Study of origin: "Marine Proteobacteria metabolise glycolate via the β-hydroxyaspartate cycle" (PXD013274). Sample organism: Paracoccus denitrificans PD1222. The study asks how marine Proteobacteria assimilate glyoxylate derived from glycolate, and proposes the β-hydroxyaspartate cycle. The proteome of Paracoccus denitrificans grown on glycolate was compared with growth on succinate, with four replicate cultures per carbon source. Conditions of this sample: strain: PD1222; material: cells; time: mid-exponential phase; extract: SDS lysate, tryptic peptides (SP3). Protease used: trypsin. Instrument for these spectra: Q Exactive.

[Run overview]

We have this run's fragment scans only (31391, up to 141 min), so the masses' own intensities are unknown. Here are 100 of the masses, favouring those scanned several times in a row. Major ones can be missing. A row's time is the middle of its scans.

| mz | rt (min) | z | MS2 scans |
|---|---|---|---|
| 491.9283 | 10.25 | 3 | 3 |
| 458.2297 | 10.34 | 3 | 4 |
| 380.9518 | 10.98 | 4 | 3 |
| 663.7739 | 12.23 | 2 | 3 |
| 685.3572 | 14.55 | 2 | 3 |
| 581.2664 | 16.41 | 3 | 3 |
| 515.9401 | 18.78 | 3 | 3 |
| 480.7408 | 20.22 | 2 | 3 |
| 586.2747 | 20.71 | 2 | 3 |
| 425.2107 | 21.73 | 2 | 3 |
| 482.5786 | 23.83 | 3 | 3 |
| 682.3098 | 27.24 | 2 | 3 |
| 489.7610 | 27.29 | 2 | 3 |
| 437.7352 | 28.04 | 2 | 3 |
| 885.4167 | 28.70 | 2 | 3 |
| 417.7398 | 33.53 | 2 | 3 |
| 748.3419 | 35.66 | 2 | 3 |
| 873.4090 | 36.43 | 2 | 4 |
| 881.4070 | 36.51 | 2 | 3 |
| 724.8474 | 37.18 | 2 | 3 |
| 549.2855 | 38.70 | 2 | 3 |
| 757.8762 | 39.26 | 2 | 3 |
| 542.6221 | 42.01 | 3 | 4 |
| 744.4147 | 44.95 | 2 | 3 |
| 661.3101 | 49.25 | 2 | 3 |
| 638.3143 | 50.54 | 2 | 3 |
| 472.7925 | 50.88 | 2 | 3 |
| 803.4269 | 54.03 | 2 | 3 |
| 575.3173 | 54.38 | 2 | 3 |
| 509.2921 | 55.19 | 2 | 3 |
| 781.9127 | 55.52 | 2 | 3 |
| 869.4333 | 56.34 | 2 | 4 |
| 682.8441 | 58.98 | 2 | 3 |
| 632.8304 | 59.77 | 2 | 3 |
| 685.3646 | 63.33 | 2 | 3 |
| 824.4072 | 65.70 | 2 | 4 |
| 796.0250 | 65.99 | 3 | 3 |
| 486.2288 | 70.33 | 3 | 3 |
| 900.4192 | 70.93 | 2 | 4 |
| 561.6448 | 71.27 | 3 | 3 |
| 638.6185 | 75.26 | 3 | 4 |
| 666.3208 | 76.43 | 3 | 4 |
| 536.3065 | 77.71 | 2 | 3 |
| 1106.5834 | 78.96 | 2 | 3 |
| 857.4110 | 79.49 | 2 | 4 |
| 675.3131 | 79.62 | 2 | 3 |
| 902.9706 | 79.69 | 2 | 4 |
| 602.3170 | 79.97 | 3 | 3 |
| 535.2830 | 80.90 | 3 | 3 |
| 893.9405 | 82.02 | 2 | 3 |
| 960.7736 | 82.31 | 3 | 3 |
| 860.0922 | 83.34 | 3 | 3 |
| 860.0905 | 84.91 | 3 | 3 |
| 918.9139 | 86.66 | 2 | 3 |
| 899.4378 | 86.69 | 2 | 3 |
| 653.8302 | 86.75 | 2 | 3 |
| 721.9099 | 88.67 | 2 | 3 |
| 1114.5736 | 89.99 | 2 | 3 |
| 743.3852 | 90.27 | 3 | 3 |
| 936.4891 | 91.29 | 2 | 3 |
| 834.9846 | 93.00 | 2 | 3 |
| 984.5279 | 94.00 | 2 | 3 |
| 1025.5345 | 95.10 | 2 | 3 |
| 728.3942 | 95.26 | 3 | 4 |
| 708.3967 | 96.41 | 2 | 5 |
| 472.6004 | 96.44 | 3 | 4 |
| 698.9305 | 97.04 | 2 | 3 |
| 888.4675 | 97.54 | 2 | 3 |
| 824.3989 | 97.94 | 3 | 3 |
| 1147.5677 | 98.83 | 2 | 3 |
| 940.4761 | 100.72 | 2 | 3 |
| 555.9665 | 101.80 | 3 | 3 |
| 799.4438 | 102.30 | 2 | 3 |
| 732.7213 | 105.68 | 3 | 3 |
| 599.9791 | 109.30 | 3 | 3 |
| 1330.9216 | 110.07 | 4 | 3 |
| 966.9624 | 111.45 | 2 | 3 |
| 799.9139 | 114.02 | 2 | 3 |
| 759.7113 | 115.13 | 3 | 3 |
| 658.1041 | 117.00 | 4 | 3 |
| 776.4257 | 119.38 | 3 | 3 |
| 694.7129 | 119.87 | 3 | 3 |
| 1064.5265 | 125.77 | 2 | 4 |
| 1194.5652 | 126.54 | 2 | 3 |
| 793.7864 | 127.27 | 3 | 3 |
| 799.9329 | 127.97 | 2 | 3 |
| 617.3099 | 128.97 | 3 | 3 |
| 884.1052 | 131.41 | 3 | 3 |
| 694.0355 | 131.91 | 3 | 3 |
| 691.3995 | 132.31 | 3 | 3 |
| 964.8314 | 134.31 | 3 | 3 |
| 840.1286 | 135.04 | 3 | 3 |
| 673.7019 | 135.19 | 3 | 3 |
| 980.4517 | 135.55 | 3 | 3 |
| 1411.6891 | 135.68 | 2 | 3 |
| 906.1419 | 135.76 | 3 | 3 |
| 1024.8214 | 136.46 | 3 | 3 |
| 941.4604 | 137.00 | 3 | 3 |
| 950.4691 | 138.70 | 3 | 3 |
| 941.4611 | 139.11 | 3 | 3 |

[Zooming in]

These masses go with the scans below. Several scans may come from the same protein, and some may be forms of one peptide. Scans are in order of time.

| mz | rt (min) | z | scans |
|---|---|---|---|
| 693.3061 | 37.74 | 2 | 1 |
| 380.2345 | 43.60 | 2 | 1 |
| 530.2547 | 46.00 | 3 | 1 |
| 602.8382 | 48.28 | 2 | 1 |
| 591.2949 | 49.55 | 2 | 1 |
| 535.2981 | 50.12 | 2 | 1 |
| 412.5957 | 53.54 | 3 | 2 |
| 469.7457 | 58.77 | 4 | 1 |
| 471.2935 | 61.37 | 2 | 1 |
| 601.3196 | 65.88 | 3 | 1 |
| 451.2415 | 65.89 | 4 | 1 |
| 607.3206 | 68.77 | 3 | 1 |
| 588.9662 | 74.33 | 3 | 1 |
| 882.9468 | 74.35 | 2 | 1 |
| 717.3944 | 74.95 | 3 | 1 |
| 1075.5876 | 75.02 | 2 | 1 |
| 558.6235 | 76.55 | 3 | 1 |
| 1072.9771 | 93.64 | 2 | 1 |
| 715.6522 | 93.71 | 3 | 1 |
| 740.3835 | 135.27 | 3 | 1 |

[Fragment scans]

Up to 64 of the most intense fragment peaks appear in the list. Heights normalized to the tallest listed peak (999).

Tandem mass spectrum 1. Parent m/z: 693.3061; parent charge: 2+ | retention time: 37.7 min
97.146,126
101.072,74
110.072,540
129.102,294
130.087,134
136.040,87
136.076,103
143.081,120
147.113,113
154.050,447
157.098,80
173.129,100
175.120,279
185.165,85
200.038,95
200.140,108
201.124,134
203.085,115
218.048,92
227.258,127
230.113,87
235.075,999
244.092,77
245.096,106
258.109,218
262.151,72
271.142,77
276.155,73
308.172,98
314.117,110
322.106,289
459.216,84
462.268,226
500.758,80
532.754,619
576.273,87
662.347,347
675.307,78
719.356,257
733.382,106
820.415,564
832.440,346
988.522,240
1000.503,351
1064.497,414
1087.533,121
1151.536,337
Interpretation: SM[Oxidation]SPM[Oxidation]SAEATVSR [99%]
What each peak is:
* 175.120 = y1
* 262.151 = y2
* 462.268 = y4
* 662.347 = y6
* 733.382 = y7
* 820.415 = y8
* 1064.497 = y10
* 532.754 = y10 2+
* 1151.536 = y11
* 576.273 = y11 2+
* 235.075 = b2
* 322.106 = b3
* 1000.503 = y10-CH4SO
* 500.758 = y10-CH4SO 2+
* 1087.533 = y11-CH4SO
* 258.109 = b3-CH4SO
* 173.129 = internal-TV-CO
* 201.124 = internal-TV
* 245.096 = internal-PM[Oxidation]

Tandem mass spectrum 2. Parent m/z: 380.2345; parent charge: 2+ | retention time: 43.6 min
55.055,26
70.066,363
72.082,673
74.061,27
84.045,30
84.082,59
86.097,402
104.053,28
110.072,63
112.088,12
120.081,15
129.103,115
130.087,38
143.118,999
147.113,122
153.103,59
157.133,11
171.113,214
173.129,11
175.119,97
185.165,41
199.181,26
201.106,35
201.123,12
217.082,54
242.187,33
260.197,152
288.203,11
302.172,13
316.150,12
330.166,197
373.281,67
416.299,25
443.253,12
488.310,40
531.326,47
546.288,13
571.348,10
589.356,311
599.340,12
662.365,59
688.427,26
Interpretation: AVTDILK [99%]
What each peak is:
* 147.113 = y1
* 260.197 = y2
* 373.281 = y3
* 488.310 = y4
* 589.356 = y5
* 688.427 = y6
* 171.113 = b2
* 129.103 = y1-H2O
* 130.087 = y1-NH3
* 242.187 = y2-H2O
* 571.348 = y5-H2O
* 153.103 = b2-H2O
* 143.118 = a2
* 173.129 = internal-VT-CO
* 201.123 = internal-VT
* 217.082 = internal-TD
* 316.150 = internal-VTD
* 330.166 = internal-TDI
* 443.253 = internal-TDIL
* 72.082 = Imm-V
* 74.061 = Imm-T
* 84.082 = Imm-K-NH3
* 86.097 = Imm-L/I

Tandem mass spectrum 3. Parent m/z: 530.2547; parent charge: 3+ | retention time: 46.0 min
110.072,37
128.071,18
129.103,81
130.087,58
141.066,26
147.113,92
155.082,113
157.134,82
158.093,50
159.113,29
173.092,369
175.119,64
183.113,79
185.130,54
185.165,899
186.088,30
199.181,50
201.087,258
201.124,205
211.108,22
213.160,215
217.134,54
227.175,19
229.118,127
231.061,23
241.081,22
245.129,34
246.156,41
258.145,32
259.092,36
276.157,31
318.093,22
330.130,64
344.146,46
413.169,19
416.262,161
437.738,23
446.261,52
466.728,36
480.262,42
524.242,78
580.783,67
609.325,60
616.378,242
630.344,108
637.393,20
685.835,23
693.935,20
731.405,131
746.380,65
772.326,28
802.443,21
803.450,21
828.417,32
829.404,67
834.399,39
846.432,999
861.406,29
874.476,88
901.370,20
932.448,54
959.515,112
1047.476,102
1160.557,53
Interpretation: AEEVLDADHYGLEK [99%]
What each peak is:
* 147.113 = y1
* 276.157 = y2
* 446.261 = y4
* 609.325 = y5
* 746.380 = y6
* 861.406 = y7
* 932.448 = y8
* 466.728 = y8 2+
* 1047.476 = y9
* 524.242 = y9 2+
* 1160.557 = y10
* 580.783 = y10 2+
* 201.087 = b2
* 330.130 = b3
* 129.103 = y1-H2O
* 130.087 = y1-NH3
* 258.145 = y2-H2O
* 685.835 = y12-H2O 2+
* 173.092 = a2
* 110.072 = Imm-H

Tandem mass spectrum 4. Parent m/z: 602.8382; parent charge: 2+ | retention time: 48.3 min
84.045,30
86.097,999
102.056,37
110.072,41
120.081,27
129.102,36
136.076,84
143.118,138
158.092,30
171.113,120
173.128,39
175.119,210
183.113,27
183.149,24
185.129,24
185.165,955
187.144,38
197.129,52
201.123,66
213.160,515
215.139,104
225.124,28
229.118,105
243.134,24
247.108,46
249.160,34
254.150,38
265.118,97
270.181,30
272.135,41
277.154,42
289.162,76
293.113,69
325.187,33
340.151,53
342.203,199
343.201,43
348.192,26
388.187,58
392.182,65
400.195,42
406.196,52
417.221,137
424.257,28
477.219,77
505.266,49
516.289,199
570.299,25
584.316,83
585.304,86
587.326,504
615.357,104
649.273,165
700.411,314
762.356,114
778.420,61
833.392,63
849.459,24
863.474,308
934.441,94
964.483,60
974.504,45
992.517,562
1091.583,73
Interpretation: IVEYLAVQNR [99%]
What each peak is:
* 175.119 = y1
* 289.162 = y2
* 417.221 = y3
* 516.289 = y4
* 587.326 = y5
* 700.411 = y6
* 863.474 = y7
* 992.517 = y8
* 1091.583 = y9
* 213.160 = b2
* 342.203 = b3
* 505.266 = b4
* 158.092 = y1-NH3
* 272.135 = y2-NH3
* 400.195 = y3-NH3
* 570.299 = y5-NH3
* 974.504 = y8-H2O
* 185.165 = a2
* 143.118 = internal-AV-CO
* 171.113 = internal-AV
* 185.129 = internal-LA
* 201.123 = internal-VE-CO
* 229.118 = internal-VE
* 249.160 = internal-YL-CO
* 265.118 = internal-EY-CO
* 277.154 = internal-YL
* 293.113 = internal-EY
* 348.192 = internal-YLA
* 388.187 = internal-EYL-H2O
* 392.182 = internal-VEY
* 406.196 = internal-EYL
* 84.045 = Imm-E-H2O
* 86.097 = Imm-L/I
* 102.056 = Imm-E
* 136.076 = Imm-Y
Looks chimeric with: EIDAYGGLVNR [z=2] - b2 243.134, y6 615.357, y7 778.420, y8 849.459, y9 964.483

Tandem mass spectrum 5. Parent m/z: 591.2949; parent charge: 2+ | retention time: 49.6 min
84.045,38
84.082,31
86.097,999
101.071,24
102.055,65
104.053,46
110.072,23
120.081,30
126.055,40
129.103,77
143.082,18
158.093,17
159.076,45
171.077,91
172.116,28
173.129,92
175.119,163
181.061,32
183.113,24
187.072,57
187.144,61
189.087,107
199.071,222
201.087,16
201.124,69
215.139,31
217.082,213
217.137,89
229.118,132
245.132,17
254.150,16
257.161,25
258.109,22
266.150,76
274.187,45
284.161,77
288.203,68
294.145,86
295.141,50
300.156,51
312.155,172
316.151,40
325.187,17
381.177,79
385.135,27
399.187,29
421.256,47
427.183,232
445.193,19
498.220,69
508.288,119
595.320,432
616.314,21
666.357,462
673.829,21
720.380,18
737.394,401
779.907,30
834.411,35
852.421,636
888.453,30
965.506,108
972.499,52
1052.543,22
Interpretation: ESIDAASSFVR [99%]
What each peak is:
* 175.119 = y1
* 274.187 = y2
* 421.256 = y3
* 508.288 = y4
* 595.320 = y5
* 666.357 = y6
* 737.394 = y7
* 852.421 = y8
* 965.506 = y9
* 1052.543 = y10
* 217.082 = b2
* 445.193 = b4
* 158.093 = y1-NH3
* 257.161 = y2-NH3
* 834.411 = y8-H2O
* 199.071 = b2-H2O
* 312.155 = b3-H2O
* 427.183 = b4-H2O
* 498.220 = b5-H2O
* 102.055 = a1
* 189.087 = a2
* 143.082 = internal-AA
* 159.076 = internal-AS
* 173.129 = internal-SI-CO
* 183.113 = internal-SI-H2O
* 187.072 = internal-DA
* 201.124 = internal-SI
* 229.118 = internal-ID
* 258.109 = internal-DAA
* 300.156 = internal-IDA
* 316.151 = internal-SID
* 84.045 = Imm-E-H2O
* 86.097 = Imm-L/I
* 120.081 = Imm-F

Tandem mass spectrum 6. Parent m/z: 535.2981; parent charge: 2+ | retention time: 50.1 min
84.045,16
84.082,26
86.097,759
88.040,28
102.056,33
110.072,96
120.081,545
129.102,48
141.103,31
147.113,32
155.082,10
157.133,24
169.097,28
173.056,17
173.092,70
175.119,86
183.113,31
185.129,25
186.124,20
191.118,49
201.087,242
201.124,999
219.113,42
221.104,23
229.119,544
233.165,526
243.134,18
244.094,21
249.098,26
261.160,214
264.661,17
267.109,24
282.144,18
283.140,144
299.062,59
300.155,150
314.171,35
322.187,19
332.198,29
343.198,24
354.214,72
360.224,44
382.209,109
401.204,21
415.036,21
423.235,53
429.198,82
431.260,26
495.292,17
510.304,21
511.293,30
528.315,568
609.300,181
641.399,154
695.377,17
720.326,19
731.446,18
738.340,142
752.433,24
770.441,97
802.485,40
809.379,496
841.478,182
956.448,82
Interpretation: DLAEIPANVK [99%]
What each peak is:
* 147.113 = y1
* 360.224 = y3
* 431.260 = y4
* 528.315 = y5
* 264.661 = y5 2+
* 641.399 = y6
* 770.441 = y7
* 841.478 = y8
* 229.119 = b2
* 300.155 = b3
* 429.198 = b4
* 129.102 = y1-H2O
* 343.198 = y3-NH3
* 752.433 = y7-H2O
* 282.144 = b3-H2O
* 88.040 = a1
* 201.124 = a2
* 401.204 = a4
* 141.103 = internal-PA-CO
* 157.133 = internal-LA-CO
* 169.097 = internal-PA
* 173.092 = internal-AE-CO
* 185.129 = internal-LA
* 201.087 = internal-AE
* 243.134 = internal-EI
* 283.140 = internal-PAN
* 314.171 = internal-LAE
* 382.209 = internal-PANV
* 84.045 = Imm-E-H2O
* 84.082 = Imm-K-NH3
* 86.097 = Imm-L/I
* 102.056 = Imm-E
Looks chimeric with: LFAEGETFR [z=2] - y1 175.119, b2 261.160, y2 322.187, b3 332.198, y3 423.235, y5 609.300, y6 738.340, y7 809.379, y8 956.448

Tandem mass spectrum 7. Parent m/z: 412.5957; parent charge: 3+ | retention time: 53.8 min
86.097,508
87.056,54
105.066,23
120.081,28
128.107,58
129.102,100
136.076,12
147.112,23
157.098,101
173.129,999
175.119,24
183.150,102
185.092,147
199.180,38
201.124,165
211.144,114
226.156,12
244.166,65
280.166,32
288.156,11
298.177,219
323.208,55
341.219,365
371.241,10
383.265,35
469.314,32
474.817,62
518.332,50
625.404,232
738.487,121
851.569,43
Interpretation: SISPLIGVKPPK [99%]
What each peak is:
* 147.112 = y1
* 244.166 = y2
* 341.219 = y3
* 469.314 = y4
* 625.404 = y6
* 738.487 = y7
* 851.569 = y8
* 474.817 = y9 2+
* 518.332 = y10 2+
* 201.124 = b2
* 288.156 = b3
* 129.102 = y1-H2O
* 226.156 = y2-H2O
* 323.208 = y3-H2O
* 173.129 = a2
* 157.098 = internal-GV
* 183.150 = internal-PL-CO
* 185.092 = internal-SP
* 211.144 = internal-PL
* 280.166 = internal-ISP-H2O
* 298.177 = internal-ISP
* 383.265 = internal-LIGV
* 86.097 = Imm-L/I

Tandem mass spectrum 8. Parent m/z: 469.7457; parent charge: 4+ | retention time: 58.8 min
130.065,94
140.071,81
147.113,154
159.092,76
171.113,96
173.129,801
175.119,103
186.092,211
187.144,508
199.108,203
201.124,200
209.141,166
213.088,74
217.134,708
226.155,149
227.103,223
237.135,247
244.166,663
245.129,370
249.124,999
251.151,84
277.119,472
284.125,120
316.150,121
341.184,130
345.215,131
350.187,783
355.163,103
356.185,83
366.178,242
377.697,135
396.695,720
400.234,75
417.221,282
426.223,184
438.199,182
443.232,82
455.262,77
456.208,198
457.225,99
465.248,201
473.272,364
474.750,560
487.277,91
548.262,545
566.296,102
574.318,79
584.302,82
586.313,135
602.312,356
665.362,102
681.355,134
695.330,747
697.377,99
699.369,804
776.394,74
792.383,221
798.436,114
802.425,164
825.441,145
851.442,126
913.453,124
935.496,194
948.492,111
Interpretation: FETVDIHVHVPEGATPK [99%]
What each peak is:
* 147.113 = y1
* 244.166 = y2
* 345.215 = y3
* 473.272 = y5
* 602.312 = y6
* 699.369 = y7
* 350.187 = y7 2+
* 798.436 = y8
* 935.496 = y9
* 586.313 = y11 2+
* 277.119 = b2
* 226.155 = y2-H2O
* 455.262 = y5-H2O
* 584.302 = y6-H2O
* 681.355 = y7-H2O
* 341.184 = y7-H2O 2+
* 249.124 = a2
* 465.248 = precursor-H2O 4+
* 284.125 = internal-PEG
* 316.150 = internal-TVD
* 355.163 = internal-PEGA
* 366.178 = internal-DIH
* 456.208 = internal-PEGAT
* 487.277 = internal-IHVH
Looks chimeric with: FPFMGNAR [z=2] - y1 175.119, b2 245.129, y4 417.221, y5 548.262, y6 695.330, y7 792.383

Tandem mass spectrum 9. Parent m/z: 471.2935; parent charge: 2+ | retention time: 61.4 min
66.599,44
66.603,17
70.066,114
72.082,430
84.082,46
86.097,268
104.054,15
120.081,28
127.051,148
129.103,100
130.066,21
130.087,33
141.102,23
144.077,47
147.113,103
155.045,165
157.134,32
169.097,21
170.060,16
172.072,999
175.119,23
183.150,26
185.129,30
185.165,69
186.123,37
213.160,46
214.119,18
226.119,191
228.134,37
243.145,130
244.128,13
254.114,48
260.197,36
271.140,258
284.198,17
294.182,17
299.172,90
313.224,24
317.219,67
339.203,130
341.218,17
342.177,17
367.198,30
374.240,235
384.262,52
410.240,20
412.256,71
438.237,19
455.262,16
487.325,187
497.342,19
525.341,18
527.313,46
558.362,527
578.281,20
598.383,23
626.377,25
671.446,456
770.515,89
Interpretation: GNVLAIGGLK [99%]
What each peak is:
* 147.113 = y1
* 260.197 = y2
* 317.219 = y3
* 374.240 = y4
* 487.325 = y5
* 558.362 = y6
* 671.446 = y7
* 770.515 = y8
* 172.072 = b2
* 271.140 = b3
* 455.262 = b5
* 129.103 = y1-H2O
* 130.087 = y1-NH3
* 155.045 = b2-NH3
* 254.114 = b3-NH3
* 367.198 = b4-NH3
* 438.237 = b5-NH3
* 144.077 = a2
* 243.145 = a3
* 157.134 = internal-LA-CO
* 185.129 = internal-LA
* 185.165 = internal-VL-CO
* 186.123 = internal-NV-CO
* 213.160 = internal-VL
* 214.119 = internal-NV
* 228.134 = internal-IGG
* 284.198 = internal-VLA
* 299.172 = internal-AIGG
* 341.218 = internal-IGGL
* 72.082 = Imm-V
* 84.082 = Imm-K-NH3
* 86.097 = Imm-L/I

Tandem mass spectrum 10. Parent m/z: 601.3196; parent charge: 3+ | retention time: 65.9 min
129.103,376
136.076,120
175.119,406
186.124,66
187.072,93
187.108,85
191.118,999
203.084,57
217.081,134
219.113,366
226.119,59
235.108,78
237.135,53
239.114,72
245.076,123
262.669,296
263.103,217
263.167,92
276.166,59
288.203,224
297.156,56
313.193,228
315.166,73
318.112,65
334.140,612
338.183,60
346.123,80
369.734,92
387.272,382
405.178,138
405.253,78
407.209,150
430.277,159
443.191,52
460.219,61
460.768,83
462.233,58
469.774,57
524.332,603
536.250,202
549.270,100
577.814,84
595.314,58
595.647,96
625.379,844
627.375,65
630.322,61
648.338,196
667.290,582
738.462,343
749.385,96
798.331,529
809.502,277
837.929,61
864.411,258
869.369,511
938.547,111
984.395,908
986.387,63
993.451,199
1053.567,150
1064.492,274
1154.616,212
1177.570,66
Interpretation: KGEFSVTDEALTHVIR [99%]
What each peak is:
* 175.119 = y1
* 288.203 = y2
* 387.272 = y3
* 524.332 = y4
* 262.669 = y4 2+
* 625.379 = y5
* 313.193 = y5 2+
* 738.462 = y6
* 369.734 = y6 2+
* 809.502 = y7
* 405.253 = y7 2+
* 938.547 = y8
* 469.774 = y8 2+
* 1053.567 = y9
* 1154.616 = y10
* 577.814 = y10 2+
* 186.124 = b2
* 315.166 = b3
* 462.233 = b4
* 549.270 = b5
* 648.338 = b6
* 749.385 = b7
* 864.411 = b8
* 993.451 = b9
* 1064.492 = b10
* 1177.570 = b11
* 460.768 = y8-H2O 2+
* 297.156 = b3-H2O
* 630.322 = b6-H2O
* 595.314 = precursor-H2O 3+
* 595.647 = precursor-NH3 3+
* 187.072 = internal-GE
* 187.108 = internal-SV
* 217.081 = internal-TD
* 235.108 = internal-FS
* 237.135 = internal-HV
* 239.114 = internal-TH
* 245.076 = internal-DE
* 338.183 = internal-THV
* 346.123 = internal-TDE
Looks chimeric with: AFDAMMEMTR [z=2] - b2 219.113, y2 276.166, b3 334.140, b4 405.178, y3 407.209, y4 536.250, y5 667.290, y6 798.331, y7 869.369, y8 984.395

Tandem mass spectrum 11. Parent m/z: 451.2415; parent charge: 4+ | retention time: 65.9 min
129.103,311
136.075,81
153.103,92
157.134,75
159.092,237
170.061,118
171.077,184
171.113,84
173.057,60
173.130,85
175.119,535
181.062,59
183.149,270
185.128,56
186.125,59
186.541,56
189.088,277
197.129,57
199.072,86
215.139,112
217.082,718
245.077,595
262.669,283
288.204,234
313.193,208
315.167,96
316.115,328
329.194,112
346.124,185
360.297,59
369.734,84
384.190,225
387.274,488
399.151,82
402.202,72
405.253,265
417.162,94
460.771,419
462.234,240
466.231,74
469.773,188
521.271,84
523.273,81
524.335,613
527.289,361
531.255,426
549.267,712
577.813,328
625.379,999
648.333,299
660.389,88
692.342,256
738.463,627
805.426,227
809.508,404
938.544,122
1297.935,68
Same neutral mass as scan 10, at another charge and at about the same time. The peaks in common include that scan's y5 2+, y6, y6 2+, y7, y7 2+, y8, y8 2+ and y10 2+.
Interpretation: KGEFSVTDEALTHVIR [99%]
What each peak is:
* 175.119 = y1
* 288.204 = y2
* 387.274 = y3
* 524.335 = y4
* 262.669 = y4 2+
* 625.379 = y5
* 313.193 = y5 2+
* 738.463 = y6
* 369.734 = y6 2+
* 809.508 = y7
* 405.253 = y7 2+
* 938.544 = y8
* 469.773 = y8 2+
* 527.289 = y9 2+
* 577.813 = y10 2+
* 186.125 = b2
* 315.167 = b3
* 462.234 = b4
* 549.267 = b5
* 648.333 = b6
* 460.771 = y8-H2O 2+
* 531.255 = b5-H2O
* 521.271 = a5
* 157.134 = internal-AL-CO
* 185.128 = internal-AL
* 189.088 = internal-TD-CO
* 197.129 = internal-LT-H2O
* 199.072 = internal-TD-H2O
* 215.139 = internal-LT
* 217.082 = internal-TD
* 245.077 = internal-DE
* 316.115 = internal-DEA
* 346.124 = internal-TDE
* 417.162 = internal-TDEA

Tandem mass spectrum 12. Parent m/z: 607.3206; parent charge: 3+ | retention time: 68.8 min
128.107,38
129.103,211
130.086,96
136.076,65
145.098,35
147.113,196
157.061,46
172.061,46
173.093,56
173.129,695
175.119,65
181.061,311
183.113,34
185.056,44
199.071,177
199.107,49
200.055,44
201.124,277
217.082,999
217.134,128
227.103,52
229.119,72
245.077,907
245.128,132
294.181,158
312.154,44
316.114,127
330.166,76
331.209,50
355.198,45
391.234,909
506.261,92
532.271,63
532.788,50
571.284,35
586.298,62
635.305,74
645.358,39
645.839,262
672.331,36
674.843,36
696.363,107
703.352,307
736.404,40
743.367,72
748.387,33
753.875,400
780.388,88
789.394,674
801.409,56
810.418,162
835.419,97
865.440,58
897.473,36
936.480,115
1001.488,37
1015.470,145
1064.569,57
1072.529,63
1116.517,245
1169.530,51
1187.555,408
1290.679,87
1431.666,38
Interpretation: TVEVTPEKAEEYLGVR [99%]
What each peak is:
* 175.119 = y1
* 331.209 = y3
* 736.404 = y6
* 865.440 = y7
* 936.480 = y8
* 1064.569 = y9
* 532.788 = y9 2+
* 1290.679 = y11
* 645.839 = y11 2+
* 696.363 = y12 2+
* 810.418 = y14 2+
* 201.124 = b2
* 330.166 = b3
* 801.409 = y14-H2O 2+
* 183.113 = b2-H2O
* 312.154 = b3-H2O
* 173.129 = a2
* 355.198 = internal-PEK
* 136.076 = Imm-Y
Looks chimeric with: DEATGERLDSLEDPFK [z=3] - y1 147.113, b2 245.077, y2 294.181, b3 316.114, y3 391.234, y4 506.261, y5 635.305, y6 748.387, y7 835.419, b11 1187.555

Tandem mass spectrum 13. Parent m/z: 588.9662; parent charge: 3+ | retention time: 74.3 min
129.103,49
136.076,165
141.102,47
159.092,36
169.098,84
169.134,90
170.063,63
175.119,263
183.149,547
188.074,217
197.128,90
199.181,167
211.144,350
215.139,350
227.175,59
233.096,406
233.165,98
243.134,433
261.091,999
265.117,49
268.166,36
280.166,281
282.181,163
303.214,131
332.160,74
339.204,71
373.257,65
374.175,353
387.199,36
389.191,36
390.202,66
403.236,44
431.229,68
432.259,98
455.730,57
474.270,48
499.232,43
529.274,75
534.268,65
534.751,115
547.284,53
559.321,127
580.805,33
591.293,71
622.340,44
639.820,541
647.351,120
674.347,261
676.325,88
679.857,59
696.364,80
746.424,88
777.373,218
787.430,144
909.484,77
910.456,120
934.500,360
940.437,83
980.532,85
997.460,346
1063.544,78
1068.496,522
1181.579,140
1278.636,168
Interpretation: MEIIPLAGYTEDEKR [99%]
What each peak is:
* 175.119 = y1
* 303.214 = y2
* 432.259 = y3
* 547.284 = y4
* 676.325 = y5
* 777.373 = y6
* 389.191 = y6 2+
* 940.437 = y7
* 997.460 = y8
* 499.232 = y8 2+
* 1068.496 = y9
* 534.751 = y9 2+
* 1181.579 = y10
* 591.293 = y10 2+
* 1278.636 = y11
* 639.820 = y11 2+
* 696.364 = y12 2+
* 261.091 = b2
* 374.175 = b3
* 529.274 = y4-H2O
* 233.096 = a2
* 183.149 = internal-IP-CO
* 199.181 = internal-II-CO
* 211.144 = internal-IP
* 227.175 = internal-II
* 265.117 = internal-YT
* 282.181 = internal-PLA
* 339.204 = internal-PLAG
* 136.076 = Imm-Y
Looks chimeric with: IEFIDADVVR [z=2] - b2 243.134, y3 373.257, b3 390.202, y5 559.321, y6 674.347, y7 787.430, y8 934.500, y9 1063.544

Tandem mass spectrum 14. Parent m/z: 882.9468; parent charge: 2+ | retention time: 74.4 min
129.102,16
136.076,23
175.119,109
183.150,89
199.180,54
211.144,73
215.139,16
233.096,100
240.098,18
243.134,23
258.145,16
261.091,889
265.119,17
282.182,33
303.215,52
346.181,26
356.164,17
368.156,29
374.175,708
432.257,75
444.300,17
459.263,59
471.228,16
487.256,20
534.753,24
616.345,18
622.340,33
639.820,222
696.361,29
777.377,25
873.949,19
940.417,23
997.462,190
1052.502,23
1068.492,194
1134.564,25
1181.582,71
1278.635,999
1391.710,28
The same neutral mass as scan 13, in a different charge state and at about the same time. The peaks in common include scan 13's y6, y8, y9, y9 2+, y10, y11, y11 2+ and y12 2+.
Interpretation: MEIIPLAGYTEDEKR [99%]
What each peak is:
* 175.119 = y1
* 303.215 = y2
* 432.257 = y3
* 777.377 = y6
* 997.462 = y8
* 1068.492 = y9
* 534.753 = y9 2+
* 1181.582 = y10
* 1278.635 = y11
* 639.820 = y11 2+
* 1391.710 = y12
* 696.361 = y12 2+
* 261.091 = b2
* 374.175 = b3
* 487.256 = b4
* 356.164 = b3-H2O
* 233.096 = a2
* 346.181 = a3
* 459.263 = a4
* 873.949 = precursor-H2O 2+
* 183.150 = internal-IP-CO
* 211.144 = internal-IP
* 215.139 = internal-EI-CO
* 243.134 = internal-EI
* 258.145 = internal-EK
* 265.119 = internal-YT
* 282.182 = internal-PLA
* 136.076 = Imm-Y

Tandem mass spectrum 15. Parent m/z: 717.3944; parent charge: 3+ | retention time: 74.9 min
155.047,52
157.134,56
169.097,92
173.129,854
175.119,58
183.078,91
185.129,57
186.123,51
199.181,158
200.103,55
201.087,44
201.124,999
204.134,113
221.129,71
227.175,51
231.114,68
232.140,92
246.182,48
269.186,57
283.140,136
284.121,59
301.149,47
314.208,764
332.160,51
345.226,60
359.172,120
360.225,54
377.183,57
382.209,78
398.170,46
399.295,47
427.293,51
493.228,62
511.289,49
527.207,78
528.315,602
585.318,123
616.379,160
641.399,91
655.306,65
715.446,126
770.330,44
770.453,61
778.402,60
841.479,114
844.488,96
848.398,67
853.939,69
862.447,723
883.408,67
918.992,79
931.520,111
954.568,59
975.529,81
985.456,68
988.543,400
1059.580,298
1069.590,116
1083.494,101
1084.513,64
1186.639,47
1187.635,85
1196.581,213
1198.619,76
Compared with scan 6, this peptide measures about 1080.58 Da heavier. Shared peaks include scan 6's y3, y5, y6 and y8.
Interpretation: TVLIPADNEKDLAEIPANVK [90%]; else TVLIPEDNAKDLAEIPANVK [10%]
More than one peptide fits the precursor and some of the fragments.
What each peak is (top candidate):
* 246.182 = y2
* 360.225 = y3
* 528.315 = y5
* 641.399 = y6
* 841.479 = y8
* 954.568 = y9
* 1069.590 = y10
* 778.402 = y14 2+
* 862.447 = y16 2+
* 918.992 = y17 2+
* 975.529 = y18 2+
* 201.124 = b2
* 314.208 = b3
* 427.293 = b4
* 511.289 = y5-NH3
* 853.939 = y16-NH3 2+
* 173.129 = a2
* 399.295 = a4
* 157.134 = internal-LA-CO
* 169.097 = internal-PA
* 183.078 = internal-AE-H2O
* 185.129 = internal-LA
* 199.181 = internal-LI-CO
* 201.087 = internal-AE
* 227.175 = internal-LI
* 283.140 = internal-PAN
* 382.209 = internal-PANV
* 398.170 = internal-PADN
* 527.207 = internal-PADNE
* 655.306 = internal-PADNEK

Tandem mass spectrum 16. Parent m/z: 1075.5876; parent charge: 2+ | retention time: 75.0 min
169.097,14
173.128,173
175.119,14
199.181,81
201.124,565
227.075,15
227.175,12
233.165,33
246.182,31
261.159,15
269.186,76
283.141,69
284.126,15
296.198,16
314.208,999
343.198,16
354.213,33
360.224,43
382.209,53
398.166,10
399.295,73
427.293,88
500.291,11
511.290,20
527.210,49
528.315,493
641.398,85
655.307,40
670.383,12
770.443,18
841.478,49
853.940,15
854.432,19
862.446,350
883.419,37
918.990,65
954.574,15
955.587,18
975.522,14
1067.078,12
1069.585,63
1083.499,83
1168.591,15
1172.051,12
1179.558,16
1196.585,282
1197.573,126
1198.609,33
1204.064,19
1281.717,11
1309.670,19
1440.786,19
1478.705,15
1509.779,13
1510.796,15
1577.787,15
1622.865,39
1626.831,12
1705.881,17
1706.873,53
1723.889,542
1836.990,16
Same neutral mass as scan 15, in a different charge state and at about the same time. The peaks in common include scan 15's y3, y5, y6, y8, y10, y16 2+, y17 2+ and y18 2+.
Interpretation: TVLIPADNEKDLAEIPANVK [75%]; else TVLIPEDNAKDLAEIPANVK [25%]
More than one peptide fits the precursor and some of the fragments.
What each peak is (top candidate):
* 246.182 = y2
* 360.224 = y3
* 528.315 = y5
* 641.398 = y6
* 770.443 = y7
* 841.478 = y8
* 1069.585 = y10
* 1626.831 = y15
* 1723.889 = y16
* 862.446 = y16 2+
* 918.990 = y17 2+
* 975.522 = y18 2+
* 201.124 = b2
* 314.208 = b3
* 427.293 = b4
* 1509.779 = b14
* 1622.865 = b15
* 343.198 = y3-NH3
* 511.290 = y5-NH3
* 1705.881 = y16-H2O
* 1706.873 = y16-NH3
* 853.940 = y16-NH3 2+
* 296.198 = b3-H2O
* 173.128 = a2
* 399.295 = a4
* 1067.078 = precursor-NH3 2+
* 169.097 = internal-PA
* 199.181 = internal-LI-CO
* 227.175 = internal-LI
* 283.141 = internal-PAN
* 284.126 = internal-PAD
* 382.209 = internal-PANV
* 398.166 = internal-PADN
* 527.210 = internal-PADNE
* 655.307 = internal-PADNEK

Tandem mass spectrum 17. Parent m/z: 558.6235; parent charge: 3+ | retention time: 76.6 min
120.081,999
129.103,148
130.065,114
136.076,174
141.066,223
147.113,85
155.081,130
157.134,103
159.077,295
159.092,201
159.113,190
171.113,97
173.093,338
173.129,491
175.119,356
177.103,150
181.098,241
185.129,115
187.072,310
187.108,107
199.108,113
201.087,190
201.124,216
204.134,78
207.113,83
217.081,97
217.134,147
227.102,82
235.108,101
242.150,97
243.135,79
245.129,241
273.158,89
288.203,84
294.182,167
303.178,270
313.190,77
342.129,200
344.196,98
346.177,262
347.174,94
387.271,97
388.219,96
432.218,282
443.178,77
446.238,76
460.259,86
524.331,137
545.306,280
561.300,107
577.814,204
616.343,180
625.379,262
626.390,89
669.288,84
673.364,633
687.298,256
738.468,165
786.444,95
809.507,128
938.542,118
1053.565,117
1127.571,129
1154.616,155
Compared with scan 11, this peptide measures about 128.09 Da lighter. The peaks in common include that scan's y3, y4, y5, y5 2+, y6, y7, y8 and y10 2+. Shifted by that mass: scan 11's b3 to 187.072 (b2 here).
Interpretation: GEFSVTDEALTHVIR [99%]
What each peak is:
* 175.119 = y1
* 288.203 = y2
* 387.271 = y3
* 524.331 = y4
* 625.379 = y5
* 313.190 = y5 2+
* 738.468 = y6
* 809.507 = y7
* 938.542 = y8
* 1053.565 = y9
* 1154.616 = y10
* 577.814 = y10 2+
* 187.072 = b2
* 159.077 = a2
* 120.081 = Imm-F

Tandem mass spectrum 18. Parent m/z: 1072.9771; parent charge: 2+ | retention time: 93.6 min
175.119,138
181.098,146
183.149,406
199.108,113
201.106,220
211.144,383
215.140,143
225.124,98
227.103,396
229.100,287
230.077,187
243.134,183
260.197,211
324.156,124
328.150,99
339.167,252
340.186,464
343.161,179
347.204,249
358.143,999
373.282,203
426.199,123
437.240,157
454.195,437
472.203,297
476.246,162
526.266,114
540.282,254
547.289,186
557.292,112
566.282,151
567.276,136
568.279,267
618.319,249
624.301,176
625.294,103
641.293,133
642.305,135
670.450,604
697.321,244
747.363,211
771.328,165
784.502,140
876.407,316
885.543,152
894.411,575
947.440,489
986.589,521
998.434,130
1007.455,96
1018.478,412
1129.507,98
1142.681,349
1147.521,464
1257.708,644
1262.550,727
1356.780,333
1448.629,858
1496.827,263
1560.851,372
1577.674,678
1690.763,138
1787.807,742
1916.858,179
Interpretation: MPEPIEWDEAAEEAAEATR [99%]
What each peak is:
* 175.119 = y1
* 347.204 = y3
* 476.246 = y4
* 547.289 = y5
* 618.319 = y6
* 747.363 = y7
* 876.407 = y8
* 947.440 = y9
* 1018.478 = y10
* 1147.521 = y11
* 1262.550 = y12
* 1448.629 = y13
* 1577.674 = y14
* 1690.763 = y15
* 1787.807 = y16
* 894.411 = y16 2+
* 1916.858 = y17
* 1007.455 = y18 2+
* 229.100 = b2
* 358.143 = b3
* 568.279 = b5
* 697.321 = b6
* 998.434 = b8
* 1129.507 = y11-H2O
* 201.106 = a2
* 540.282 = a5
* 183.149 = internal-PI-CO
* 199.108 = internal-PE-CO
* 211.144 = internal-PI
* 227.103 = internal-PE
* 324.156 = internal-PEP
* 340.186 = internal-EPI
* 343.161 = internal-AAEA
* 437.240 = internal-PEPI
* 526.266 = internal-PIEW
* 566.282 = internal-PEPIE
* 641.293 = internal-PIEWD
Looks chimeric with: ELNDLGM[Oxidation]VDGVTTNPSLILK [z=2] - b2 243.134, y2 260.197, y3 373.282, b4 472.203, b6 642.305, y6 670.450, y8 885.543, y9 986.589, y11 1142.681, y12 1257.708, y13 1356.780

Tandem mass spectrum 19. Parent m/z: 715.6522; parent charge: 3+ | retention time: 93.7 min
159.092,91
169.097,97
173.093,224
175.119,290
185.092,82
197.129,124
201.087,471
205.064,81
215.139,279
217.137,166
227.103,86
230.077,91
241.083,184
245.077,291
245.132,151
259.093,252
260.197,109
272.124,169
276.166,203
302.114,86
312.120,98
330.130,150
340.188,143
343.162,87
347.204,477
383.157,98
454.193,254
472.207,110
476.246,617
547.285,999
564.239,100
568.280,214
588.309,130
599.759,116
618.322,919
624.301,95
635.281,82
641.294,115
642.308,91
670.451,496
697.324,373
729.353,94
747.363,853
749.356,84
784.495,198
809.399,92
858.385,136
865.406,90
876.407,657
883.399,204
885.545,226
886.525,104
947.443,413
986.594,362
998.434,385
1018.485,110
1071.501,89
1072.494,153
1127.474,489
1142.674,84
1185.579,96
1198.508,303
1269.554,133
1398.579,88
Same neutral mass as scan 18, in a different charge state and at about the same time. Recurring here: scan 18's y3, y4, y5, y6, y7, y8, y9 and y10.
Interpretation: MPEPIEWDEAAEEAAEATR [90%]; else PMEPIEWDEAAEEAAEATR [5%]
Two adjacent residues could be the other way round.
What each peak is (top candidate):
* 175.119 = y1
* 276.166 = y2
* 347.204 = y3
* 476.246 = y4
* 547.285 = y5
* 618.322 = y6
* 747.363 = y7
* 876.407 = y8
* 947.443 = y9
* 1018.485 = y10
* 568.280 = b5
* 697.324 = b6
* 883.399 = b7
* 998.434 = b8
* 1127.474 = b9
* 1198.508 = b10
* 1269.554 = b11
* 1398.579 = b12
* 729.353 = y7-H2O
* 173.093 = internal-AT
* 201.087 = internal-EA
* 227.103 = internal-PE
* 241.083 = internal-EE-H2O
* 245.077 = internal-DE
* 259.093 = internal-EE
* 272.124 = internal-EAA
* 302.114 = internal-WD
* 312.120 = internal-AEE-H2O
* 330.130 = internal-AEE
* 340.188 = internal-EPI
* 343.162 = internal-AAEA
* 641.294 = internal-PIEWD
* 159.092 = Imm-W

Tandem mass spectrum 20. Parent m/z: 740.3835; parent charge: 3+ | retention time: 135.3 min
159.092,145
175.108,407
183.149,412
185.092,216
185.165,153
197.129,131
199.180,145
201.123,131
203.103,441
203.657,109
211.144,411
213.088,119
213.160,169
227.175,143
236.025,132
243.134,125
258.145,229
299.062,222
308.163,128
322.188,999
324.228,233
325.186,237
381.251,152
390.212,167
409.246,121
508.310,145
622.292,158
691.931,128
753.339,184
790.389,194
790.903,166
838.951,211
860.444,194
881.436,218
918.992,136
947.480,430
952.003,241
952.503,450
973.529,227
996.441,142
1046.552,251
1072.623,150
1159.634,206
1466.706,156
Interpretation: TTNPLILLDEIDKMGQDFR [99%]
What each peak is:
* 322.188 = y2
* 622.292 = y5
* 753.339 = y6
* 881.436 = y7
* 996.441 = y8
* 1466.706 = y12
* 790.389 = y13 2+
* 952.003 = y16 2+
* 203.103 = b2
* 185.092 = b2-H2O
* 790.903 = b14-NH3 2+
* 175.108 = a2
* 324.228 = internal-PLI
* 325.186 = internal-NPL
* 952.503 = y16 2+ isotope

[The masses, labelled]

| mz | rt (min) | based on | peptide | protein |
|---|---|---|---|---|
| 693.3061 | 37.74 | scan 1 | SM[Oxidation]SPM[Oxidation]SAEATVSR | lon |
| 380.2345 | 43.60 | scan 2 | AVTDILK | lon |
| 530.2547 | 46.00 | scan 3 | AEEVLDADHYGLEK | lon |
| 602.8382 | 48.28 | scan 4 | IVEYLAVQNR | lon |
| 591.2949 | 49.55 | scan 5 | ESIDAASSFVR | lon |
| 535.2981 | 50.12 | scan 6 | DLAEIPANVK | lon |
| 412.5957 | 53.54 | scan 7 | SISPLIGVKPPK | lon |
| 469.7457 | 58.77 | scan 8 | FETVDIHVHVPEGATPK | lon |
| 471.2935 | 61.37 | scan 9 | GNVLAIGGLK | lon |
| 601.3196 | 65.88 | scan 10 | KGEFSVTDEALTHVIR | lon |
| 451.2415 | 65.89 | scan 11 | KGEFSVTDEALTHVIR | lon |
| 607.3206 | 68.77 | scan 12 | TVEVTPEKAEEYLGVR | lon |
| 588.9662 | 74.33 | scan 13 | MEIIPLAGYTEDEKR | lon |
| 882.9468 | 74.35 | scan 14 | MEIIPLAGYTEDEKR | lon |
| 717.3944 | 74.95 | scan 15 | TVLIPADNEKDLAEIPANVK | lon |
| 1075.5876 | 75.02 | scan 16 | TVLIPADNEKDLAEIPANVK (uncertain) | lon, if the peptide is right |
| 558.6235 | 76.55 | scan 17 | GEFSVTDEALTHVIR | lon |
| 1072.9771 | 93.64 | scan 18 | MPEPIEWDEAAEEAAEATR | lon |
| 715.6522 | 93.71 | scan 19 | MPEPIEWDEAAEEAAEATR | lon |
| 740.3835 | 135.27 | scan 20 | TTNPLILLDEIDKMGQDFR | lon |

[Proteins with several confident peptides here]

- Scans 1, 2, 3, 4, 5, 6, 7, 8, 9, 10, 11, 12, 13, 14, 15, 17, 18, 19 and 20: 16 peptides of Lon protease (lon, A1B832). These scans cover residues 278-290, 314-327, 332-341, 413-431, 483-497, 516-531, 553-559, 564-579, 633-672, 708-717, 730-749 and 771-789 of its 805 residues. Scan 16 may belong here too.